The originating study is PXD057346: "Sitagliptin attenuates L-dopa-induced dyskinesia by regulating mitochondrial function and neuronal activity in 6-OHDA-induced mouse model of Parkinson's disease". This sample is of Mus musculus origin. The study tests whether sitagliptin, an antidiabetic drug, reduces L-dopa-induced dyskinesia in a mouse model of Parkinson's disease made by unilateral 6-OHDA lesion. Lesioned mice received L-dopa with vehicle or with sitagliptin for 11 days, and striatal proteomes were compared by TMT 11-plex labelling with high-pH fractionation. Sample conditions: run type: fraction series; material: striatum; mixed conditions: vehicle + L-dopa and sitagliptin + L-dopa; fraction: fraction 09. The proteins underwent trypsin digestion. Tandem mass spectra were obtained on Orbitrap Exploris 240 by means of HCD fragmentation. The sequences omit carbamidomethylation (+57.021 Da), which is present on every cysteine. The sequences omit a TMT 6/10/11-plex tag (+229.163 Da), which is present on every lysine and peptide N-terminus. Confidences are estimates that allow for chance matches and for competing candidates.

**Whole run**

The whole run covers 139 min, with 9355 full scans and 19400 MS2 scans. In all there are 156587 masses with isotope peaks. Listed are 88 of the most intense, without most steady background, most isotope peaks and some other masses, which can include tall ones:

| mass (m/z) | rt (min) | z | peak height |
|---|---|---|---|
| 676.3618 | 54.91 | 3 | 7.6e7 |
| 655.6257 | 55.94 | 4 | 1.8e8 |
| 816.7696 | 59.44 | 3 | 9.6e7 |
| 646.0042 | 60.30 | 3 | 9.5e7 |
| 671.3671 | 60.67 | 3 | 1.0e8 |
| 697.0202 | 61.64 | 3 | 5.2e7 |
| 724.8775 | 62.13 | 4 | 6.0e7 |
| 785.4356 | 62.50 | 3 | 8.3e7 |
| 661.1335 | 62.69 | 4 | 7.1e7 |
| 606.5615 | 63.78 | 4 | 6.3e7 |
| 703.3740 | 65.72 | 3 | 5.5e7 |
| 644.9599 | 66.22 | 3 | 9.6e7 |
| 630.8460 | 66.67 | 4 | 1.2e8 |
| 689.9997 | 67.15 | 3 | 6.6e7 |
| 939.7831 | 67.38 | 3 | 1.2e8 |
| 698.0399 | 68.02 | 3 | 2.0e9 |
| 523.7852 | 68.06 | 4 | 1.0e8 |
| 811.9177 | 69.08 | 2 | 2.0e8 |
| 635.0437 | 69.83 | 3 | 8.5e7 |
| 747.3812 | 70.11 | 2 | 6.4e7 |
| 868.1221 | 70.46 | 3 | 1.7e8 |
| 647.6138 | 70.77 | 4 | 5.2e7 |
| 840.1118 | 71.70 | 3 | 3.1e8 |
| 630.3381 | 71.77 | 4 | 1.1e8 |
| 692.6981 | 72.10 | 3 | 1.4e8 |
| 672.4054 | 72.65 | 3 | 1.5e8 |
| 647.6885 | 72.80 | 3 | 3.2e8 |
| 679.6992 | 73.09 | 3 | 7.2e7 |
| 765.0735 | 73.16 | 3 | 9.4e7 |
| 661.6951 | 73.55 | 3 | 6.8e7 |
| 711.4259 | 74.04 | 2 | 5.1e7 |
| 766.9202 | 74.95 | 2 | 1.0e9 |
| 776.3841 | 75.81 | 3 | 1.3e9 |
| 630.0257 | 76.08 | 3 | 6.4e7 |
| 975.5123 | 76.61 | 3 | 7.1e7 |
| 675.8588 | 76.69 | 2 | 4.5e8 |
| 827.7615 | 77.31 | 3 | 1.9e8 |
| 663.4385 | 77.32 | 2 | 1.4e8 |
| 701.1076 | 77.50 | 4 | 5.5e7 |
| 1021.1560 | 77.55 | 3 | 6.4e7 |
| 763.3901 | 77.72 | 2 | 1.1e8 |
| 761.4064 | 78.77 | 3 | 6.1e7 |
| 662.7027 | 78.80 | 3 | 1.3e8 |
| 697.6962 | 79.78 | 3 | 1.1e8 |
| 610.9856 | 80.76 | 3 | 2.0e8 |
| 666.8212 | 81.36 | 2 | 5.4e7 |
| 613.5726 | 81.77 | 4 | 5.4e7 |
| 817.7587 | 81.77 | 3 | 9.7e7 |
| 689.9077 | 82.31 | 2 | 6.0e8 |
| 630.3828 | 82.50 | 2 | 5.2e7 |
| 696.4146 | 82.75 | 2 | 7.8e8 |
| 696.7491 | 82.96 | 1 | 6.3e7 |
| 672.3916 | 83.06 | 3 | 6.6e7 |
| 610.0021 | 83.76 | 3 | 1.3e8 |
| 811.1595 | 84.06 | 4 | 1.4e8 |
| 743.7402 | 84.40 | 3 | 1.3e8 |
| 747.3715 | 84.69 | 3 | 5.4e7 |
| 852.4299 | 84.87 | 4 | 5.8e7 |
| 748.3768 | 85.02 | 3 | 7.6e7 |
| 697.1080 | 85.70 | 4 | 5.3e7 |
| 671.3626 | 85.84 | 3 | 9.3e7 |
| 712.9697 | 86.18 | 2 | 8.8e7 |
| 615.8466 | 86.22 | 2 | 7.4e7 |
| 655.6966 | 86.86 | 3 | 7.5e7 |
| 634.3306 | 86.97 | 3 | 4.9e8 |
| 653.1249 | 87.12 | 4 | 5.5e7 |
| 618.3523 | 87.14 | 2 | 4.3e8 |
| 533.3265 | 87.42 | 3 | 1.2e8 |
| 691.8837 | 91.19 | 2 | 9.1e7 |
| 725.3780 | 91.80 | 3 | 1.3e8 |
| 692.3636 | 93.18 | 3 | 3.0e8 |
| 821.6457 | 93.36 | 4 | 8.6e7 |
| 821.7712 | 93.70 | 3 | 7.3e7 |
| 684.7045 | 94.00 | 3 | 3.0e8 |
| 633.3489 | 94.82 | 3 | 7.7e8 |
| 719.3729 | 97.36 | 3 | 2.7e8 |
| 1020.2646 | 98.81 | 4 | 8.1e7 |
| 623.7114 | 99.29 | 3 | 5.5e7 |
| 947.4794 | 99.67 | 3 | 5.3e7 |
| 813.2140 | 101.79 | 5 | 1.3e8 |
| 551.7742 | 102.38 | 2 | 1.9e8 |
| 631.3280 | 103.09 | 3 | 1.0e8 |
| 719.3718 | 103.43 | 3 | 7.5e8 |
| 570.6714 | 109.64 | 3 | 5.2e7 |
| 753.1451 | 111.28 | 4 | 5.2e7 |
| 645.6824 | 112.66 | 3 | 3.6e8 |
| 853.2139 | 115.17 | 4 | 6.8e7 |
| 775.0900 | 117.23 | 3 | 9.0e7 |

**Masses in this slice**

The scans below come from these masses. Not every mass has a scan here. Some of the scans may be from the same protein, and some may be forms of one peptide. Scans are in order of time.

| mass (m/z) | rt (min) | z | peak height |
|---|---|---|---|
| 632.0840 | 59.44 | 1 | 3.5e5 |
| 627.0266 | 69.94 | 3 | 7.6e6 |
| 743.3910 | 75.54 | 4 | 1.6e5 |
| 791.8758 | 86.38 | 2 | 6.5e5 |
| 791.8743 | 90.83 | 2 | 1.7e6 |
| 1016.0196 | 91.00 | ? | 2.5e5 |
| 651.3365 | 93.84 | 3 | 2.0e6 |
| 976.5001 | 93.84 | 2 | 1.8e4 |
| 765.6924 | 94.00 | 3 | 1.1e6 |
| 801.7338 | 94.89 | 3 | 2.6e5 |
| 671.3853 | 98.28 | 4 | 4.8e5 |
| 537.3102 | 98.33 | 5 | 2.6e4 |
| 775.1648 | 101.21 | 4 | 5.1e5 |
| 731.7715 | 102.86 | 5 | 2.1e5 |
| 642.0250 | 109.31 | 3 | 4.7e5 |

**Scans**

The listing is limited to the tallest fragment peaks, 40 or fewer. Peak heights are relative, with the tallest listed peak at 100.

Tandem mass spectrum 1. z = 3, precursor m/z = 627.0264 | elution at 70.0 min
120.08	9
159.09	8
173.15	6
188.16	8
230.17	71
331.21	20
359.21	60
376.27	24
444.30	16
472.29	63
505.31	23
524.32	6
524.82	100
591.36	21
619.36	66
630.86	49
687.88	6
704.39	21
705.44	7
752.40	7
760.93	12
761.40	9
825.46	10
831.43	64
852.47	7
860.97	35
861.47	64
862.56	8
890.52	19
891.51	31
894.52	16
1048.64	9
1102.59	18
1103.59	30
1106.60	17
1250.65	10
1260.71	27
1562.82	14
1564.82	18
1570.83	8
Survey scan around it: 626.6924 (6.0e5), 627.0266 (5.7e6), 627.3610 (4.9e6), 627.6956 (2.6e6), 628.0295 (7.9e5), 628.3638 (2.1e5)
Possible peptides:
#1 ELFPDWKEK, firm
Explained peaks:
120.08 F immonium
159.09 W immonium
230.17 tag ion
331.21 a1
359.21 b1
376.27 y1
444.30 a2
472.29 b2
505.31 y2
524.82 y4^2
591.36 a3
619.36 b3
630.86 y6^2
687.88 b7^2
704.39 y7^2
752.40 b8^2
760.93 y8^2
831.43 b5
862.56 y3
1048.64 y4
1260.71 y6

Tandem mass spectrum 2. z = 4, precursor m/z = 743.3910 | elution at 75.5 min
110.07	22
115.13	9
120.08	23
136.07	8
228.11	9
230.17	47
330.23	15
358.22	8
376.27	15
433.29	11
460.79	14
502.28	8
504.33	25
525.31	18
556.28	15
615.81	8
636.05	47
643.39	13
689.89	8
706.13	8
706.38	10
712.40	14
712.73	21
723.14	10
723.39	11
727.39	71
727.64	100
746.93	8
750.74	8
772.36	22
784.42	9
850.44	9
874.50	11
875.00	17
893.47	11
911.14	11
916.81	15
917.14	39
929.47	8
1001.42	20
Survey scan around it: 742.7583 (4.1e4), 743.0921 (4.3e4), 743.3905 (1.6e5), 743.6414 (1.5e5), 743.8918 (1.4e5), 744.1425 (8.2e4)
Possible peptides:
#1 QM[Oxidation]DTNN[Deamidated]DGKLSLEEFIRGAK, tentative
#2 QM[Oxidation]DTN[Deamidated]NDGKLSLEEFIRGAK, tentative
#3 QM[Oxidation]DTNNDGKLSLEEFIRGAK picked at isotope +1, speculative
Explained peaks for the first candidate:
120.08 F immonium
230.17 tag ion
330.23 a1
358.22 b1
376.27 y1
460.79 y6^2
504.33 y3
525.31 y7^2
556.28 b3-CH4SO
636.05 y13^3
643.39 y4-NH3
689.89 y10^2
712.73 y15^3
727.39 prec-CH4SO^4
727.64 prec-CH4SO^4 iso1
750.74 y16^3
784.42 y17^3
1001.42 b7-CH4SO

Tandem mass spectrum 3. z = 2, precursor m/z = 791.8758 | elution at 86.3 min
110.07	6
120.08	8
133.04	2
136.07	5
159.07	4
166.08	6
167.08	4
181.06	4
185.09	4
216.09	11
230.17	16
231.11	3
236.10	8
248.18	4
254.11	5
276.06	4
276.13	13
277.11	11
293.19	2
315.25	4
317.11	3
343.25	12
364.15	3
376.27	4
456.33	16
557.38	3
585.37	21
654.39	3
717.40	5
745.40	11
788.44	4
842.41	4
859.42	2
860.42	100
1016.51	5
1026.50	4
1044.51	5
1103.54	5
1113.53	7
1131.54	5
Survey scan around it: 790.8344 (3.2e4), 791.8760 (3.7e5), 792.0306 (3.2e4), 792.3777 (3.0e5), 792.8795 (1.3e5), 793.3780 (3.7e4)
Possible peptides:
#1 LLQ[Deamidated]CDPSSASQF, firm
Explained peaks:
120.08 F immonium
133.04 C(cam) immonium
159.07 int SA
166.08 y1
167.08 int PS-H2O
185.09 int PS
216.09 int SQ
230.17 tag ion
276.06 int CD
276.13 y2-H2O
277.11 y2-NH3
315.25 a1
343.25 b1
364.15 y3-NH3
456.33 b2
557.38 a3
585.37 b3
717.40 a4
745.40 b4
842.41 b5-H2O
860.42 b5
1016.51 a7
1026.50 b7-H2O
1044.51 b7
1103.54 a8
1113.53 b8-H2O
1131.54 b8

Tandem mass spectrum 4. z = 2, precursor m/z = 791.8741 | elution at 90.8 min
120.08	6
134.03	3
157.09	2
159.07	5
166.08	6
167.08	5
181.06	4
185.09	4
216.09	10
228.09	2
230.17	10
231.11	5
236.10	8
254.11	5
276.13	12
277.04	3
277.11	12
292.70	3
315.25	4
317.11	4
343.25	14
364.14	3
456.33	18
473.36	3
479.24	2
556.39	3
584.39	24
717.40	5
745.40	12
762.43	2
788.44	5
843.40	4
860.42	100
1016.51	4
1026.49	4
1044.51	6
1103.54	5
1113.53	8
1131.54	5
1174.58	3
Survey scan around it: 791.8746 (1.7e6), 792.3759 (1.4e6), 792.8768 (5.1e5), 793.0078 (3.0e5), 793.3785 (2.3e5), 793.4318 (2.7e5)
Same precursor as scan 3, but 5 min later. The peaks in common include scan 3's b1, b2, b4, b5, b7, b8 and y1.
Possible peptides:
#1 LLQ[Deamidated]CDPSSASQF, good
Explained peaks:
120.08 F immonium
157.09 int PS-CO
159.07 int SA
166.08 y1
167.08 int PS-H2O
185.09 int PS
216.09 int SQ
230.17 tag ion
276.13 y2-H2O
277.11 y2-NH3
315.25 a1
343.25 b1
364.14 y3-NH3
456.33 b2
717.40 a4
745.40 b4
843.40 b5-NH3
860.42 b5
1016.51 a7
1026.49 b7-H2O
1044.51 b7
1103.54 a8
1113.53 b8-H2O
1131.54 b8

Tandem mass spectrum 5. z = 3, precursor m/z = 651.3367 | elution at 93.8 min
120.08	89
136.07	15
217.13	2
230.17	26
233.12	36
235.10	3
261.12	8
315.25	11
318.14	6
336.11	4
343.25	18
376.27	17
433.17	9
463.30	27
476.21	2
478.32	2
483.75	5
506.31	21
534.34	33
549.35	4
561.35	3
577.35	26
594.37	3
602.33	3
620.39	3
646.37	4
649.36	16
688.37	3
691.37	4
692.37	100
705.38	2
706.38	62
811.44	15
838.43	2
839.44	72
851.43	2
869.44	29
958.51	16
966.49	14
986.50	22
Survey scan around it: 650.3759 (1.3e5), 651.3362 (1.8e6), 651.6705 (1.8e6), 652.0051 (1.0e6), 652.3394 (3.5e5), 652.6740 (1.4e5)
Possible peptides:
#1 IYAN[Deamidated]FFPYGDASK, firm
Explained peaks:
120.08 F immonium
136.07 Y immonium
230.17 tag ion
233.12 int PY-CO
235.10 int YA
261.12 int PY
315.25 a1
318.14 int PYG
336.11 int YGD
343.25 b1
376.27 y1
433.17 int PYGD
463.30 y2
478.32 a2
483.75 y7^2
506.31 b2
534.34 y3
549.35 a3
577.35 b3
649.36 y4
688.37 y5-H2O
692.37 b4
706.38 y5
811.44 a5
839.44 b5
851.43 y6-H2O
869.44 y6
958.51 a6
966.49 y7
986.50 b6

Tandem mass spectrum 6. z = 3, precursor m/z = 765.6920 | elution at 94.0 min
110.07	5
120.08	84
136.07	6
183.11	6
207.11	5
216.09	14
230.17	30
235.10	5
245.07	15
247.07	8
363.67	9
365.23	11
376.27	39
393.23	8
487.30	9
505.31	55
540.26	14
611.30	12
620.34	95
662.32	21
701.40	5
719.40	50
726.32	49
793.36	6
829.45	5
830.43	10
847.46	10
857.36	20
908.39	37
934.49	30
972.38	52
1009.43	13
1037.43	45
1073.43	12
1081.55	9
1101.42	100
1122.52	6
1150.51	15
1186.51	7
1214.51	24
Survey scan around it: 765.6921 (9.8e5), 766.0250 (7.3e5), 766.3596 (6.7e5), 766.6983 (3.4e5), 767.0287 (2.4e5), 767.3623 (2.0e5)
Possible peptides:
#1 YM[Oxidation]ADMDELFSQVDEK, firm
Explained peaks:
120.08 F immonium
136.07 Y immonium
207.11 int FS-CO
216.09 int SQ
230.17 tag ion
235.10 int FS
245.07 int DE
247.07 int DM
365.23 a1
376.27 y1
393.23 b1
487.30 y2-H2O
505.31 y2
540.26 b2
611.30 b3
620.34 y3
662.32 b4-CH4SO
701.40 y4-H2O
719.40 y4
726.32 b4
793.36 b5-CH4SO
829.45 y5-H2O
830.43 y5-NH3
847.46 y5
857.36 b5
908.39 b6-CH4SO
934.49 y6
972.38 b6
1037.43 b7-CH4SO
1073.43 a7
1081.55 y7
1101.42 b7
1150.51 b8-CH4SO
1186.51 a8
1214.51 b8

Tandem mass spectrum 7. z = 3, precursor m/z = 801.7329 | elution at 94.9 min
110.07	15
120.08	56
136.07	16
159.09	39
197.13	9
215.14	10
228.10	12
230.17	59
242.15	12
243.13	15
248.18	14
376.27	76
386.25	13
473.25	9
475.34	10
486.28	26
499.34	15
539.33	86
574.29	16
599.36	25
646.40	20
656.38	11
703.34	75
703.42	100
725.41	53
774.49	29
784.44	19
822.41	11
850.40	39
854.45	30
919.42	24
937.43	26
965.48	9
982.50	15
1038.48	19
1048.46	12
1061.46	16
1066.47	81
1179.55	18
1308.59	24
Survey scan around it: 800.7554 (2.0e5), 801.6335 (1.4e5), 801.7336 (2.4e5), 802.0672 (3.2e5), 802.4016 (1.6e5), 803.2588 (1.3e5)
Possible peptides:
#1 ENTEFSELELQEWYK, firm
Explained peaks:
120.08 F immonium
136.07 Y immonium
159.09 W immonium
215.14 int EL-CO
230.17 tag ion
242.15 int LQ
243.13 int EL
376.27 y1
473.25 b2
539.33 y2
574.29 b3
703.34 b4
725.41 y3
822.41 a5
850.40 b5
854.45 y4
919.42 b6-H2O
937.43 b6
965.48 y5-NH3
982.50 y5
1038.48 a7
1048.46 b7-H2O
1066.47 b7
1179.55 b8
1308.59 b9

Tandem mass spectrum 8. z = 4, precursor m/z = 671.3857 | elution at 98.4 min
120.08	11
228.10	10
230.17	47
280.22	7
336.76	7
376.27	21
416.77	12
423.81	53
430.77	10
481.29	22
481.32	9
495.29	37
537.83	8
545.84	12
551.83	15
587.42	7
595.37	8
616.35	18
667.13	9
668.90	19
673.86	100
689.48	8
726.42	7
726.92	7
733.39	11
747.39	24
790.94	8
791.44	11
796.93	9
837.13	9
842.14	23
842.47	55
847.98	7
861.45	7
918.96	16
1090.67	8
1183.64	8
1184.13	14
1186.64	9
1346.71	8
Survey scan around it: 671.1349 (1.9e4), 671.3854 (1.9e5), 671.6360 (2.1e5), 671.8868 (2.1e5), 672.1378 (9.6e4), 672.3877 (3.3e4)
Possible peptides:
#1 KLCELEDFVEDLKK, firm
Explained peaks:
120.08 F immonium
230.17 tag ion
376.27 y1
423.81 y3^2
430.77 b3^2
481.32 y4^2
495.29 b4^2
545.84 y5^2
551.83 b5^2
587.42 b1
595.37 y6^2
616.35 b6^2
667.13 prec-NH3^4
668.90 y7^2
673.86 b7^2
726.42 y8^2
726.92 y8^2 iso1
747.39 b8^2
790.94 y9^2
791.44 y9^2 iso1
796.93 b9^2
861.45 b10^2
918.96 b11^2
1090.67 y5
1346.71 b7

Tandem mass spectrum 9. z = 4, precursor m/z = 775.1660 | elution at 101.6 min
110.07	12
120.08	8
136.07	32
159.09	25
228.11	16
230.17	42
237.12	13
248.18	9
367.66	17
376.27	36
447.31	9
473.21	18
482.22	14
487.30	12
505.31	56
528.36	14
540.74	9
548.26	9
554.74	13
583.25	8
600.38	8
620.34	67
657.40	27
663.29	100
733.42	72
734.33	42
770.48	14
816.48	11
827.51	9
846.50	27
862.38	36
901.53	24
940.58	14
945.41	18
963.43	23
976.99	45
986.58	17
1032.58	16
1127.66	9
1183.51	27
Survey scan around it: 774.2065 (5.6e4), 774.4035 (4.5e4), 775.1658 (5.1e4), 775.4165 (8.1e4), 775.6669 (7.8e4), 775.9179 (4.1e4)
Possible peptides:
#1 ASCDAQTYGIGLKELWIIDEK, firm
Explained peaks:
136.07 Y immonium
159.09 W immonium
230.17 tag ion
376.27 y1
487.30 y2-H2O
505.31 y2
528.36 int GLK
548.26 b3
600.38 int LKE
620.34 y3
657.40 int GLKE
663.29 b4
733.42 y4
734.33 b5
816.48 y9^2
846.50 y5
862.38 b6
901.53 y11^2
945.41 b7-H2O
963.43 b7
976.99 b14^2
986.58 y13^2
1032.58 y6
1183.51 b9

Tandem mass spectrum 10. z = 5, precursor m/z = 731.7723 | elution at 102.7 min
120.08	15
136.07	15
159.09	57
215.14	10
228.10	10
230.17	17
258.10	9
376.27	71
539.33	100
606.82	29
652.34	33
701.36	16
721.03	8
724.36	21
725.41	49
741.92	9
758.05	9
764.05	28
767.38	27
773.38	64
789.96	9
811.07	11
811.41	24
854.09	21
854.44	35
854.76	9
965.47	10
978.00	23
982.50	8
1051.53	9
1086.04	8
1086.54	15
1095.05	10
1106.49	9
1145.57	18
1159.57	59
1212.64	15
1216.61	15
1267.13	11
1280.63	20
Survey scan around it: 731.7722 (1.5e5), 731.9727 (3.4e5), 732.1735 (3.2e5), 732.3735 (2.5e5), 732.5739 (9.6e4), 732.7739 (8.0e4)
Relative to scan 7, the neutral mass is about 1251.65 Da heavier. Recurring here: scan 7's y1, y2, y3 and y5.
Possible peptides:
#1 LRPEMLQDLRENTEFSELELQEWYK, good
Explained peaks:
120.08 F immonium
136.07 Y immonium
159.09 W immonium
230.17 tag ion
258.10 int QE
376.27 y1
539.33 y2
606.82 b8^2
652.34 b14^3
701.36 b15^3
725.41 y3
773.38 b17^3
811.07 b18^3
811.41 b18^3 iso1
854.09 b19^3
854.44 b12-NH3^2
965.47 y5-NH3
978.00 b14^2
982.50 y5
1051.53 b15^2
1086.04 b16-H2O^2
1086.54 b16-NH3^2
1095.05 b16^2
1159.57 b17^2
1212.64 b8
1280.63 b19^2

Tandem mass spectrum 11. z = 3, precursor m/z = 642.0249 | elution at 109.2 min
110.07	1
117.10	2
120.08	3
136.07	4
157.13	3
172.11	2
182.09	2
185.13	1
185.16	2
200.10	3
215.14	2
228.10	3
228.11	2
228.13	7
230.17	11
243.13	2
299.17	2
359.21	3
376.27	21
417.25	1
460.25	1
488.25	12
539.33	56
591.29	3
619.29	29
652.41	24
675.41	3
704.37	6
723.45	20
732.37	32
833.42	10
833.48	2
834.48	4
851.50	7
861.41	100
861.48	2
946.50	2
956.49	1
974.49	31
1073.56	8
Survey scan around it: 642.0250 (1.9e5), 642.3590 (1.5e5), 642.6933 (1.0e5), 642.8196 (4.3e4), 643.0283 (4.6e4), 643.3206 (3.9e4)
Possible peptides:
#1 EEMLEIVQAIYK, firm
Explained peaks:
136.07 Y immonium
157.13 int AI-CO
172.11 int QA-CO
185.13 int AI
200.10 int QA
215.14 int LE-CO
228.13 int VQ
230.17 tag ion
243.13 int LE
299.17 int VQA
359.21 b1
376.27 y1
460.25 a2
488.25 b2
539.33 y2
591.29 a3
619.29 b3
652.41 y3
704.37 a4
723.45 y4
732.37 b4
833.42 a5
834.48 y5-NH3
851.50 y5
861.41 b5
946.50 a6
956.49 b6-H2O
974.49 b6
1073.56 b7

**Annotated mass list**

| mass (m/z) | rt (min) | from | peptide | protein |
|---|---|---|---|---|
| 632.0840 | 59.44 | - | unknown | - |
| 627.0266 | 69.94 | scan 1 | ELFPDWKEK | Etfdh |
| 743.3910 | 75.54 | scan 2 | QM[Oxidation]DTNN[Deamidated]DGKLSLEEFIRGAK (modification uncertain) | Hpca |
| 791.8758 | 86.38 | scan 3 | LLQ[Deamidated]CDPSSASQF | Hpca (or a close relative) |
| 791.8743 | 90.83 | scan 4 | LLQ[Deamidated]CDPSSASQF | Hpca (or a close relative) |
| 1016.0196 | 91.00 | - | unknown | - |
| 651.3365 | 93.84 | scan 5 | IYAN[Deamidated]FFPYGDASK | Hpca (or a close relative) |
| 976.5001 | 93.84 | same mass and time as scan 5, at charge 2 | IYAN[Deamidated]FFPYGDASK | Hpca (or a close relative) |
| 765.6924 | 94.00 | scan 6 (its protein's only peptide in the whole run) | YM[Oxidation]ADMDELFSQVDEK | Stub1 (rests on one peptide) |
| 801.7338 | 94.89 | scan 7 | ENTEFSELELQEWYK | Hpca |
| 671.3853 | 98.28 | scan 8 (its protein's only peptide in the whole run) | KLCELEDFVEDLKK | Skt (rests on one peptide) |
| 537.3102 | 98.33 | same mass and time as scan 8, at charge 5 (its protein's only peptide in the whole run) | KLCELEDFVEDLKK | Skt (rests on one peptide) |
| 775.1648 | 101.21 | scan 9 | ASCDAQTYGIGLKELWIIDEK | Etfdh |
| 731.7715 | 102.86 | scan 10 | LRPEMLQDLRENTEFSELELQEWYK | Hpca |
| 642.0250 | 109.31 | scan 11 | EEMLEIVQAIYK | Hpca |

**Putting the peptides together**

- Scans 1 and 9: 2 peptides of Electron transfer flavoprotein-ubiquinone oxidoreductase, mitochondrial (Etfdh, Q921G7). These scans cover residues 125-133 and 263-283 of its 616 residues.
- Scans 2, 3, 4, 5, 7, 10 and 11: 6 peptides of Neuron-specific calcium-binding protein hippocalcin (Hpca, P84075). These scans cover residues 8-32, 51-63, 119-130, 155-174 and 182-193 of its 193 residues. 2 of the peptides could also come from a close relative.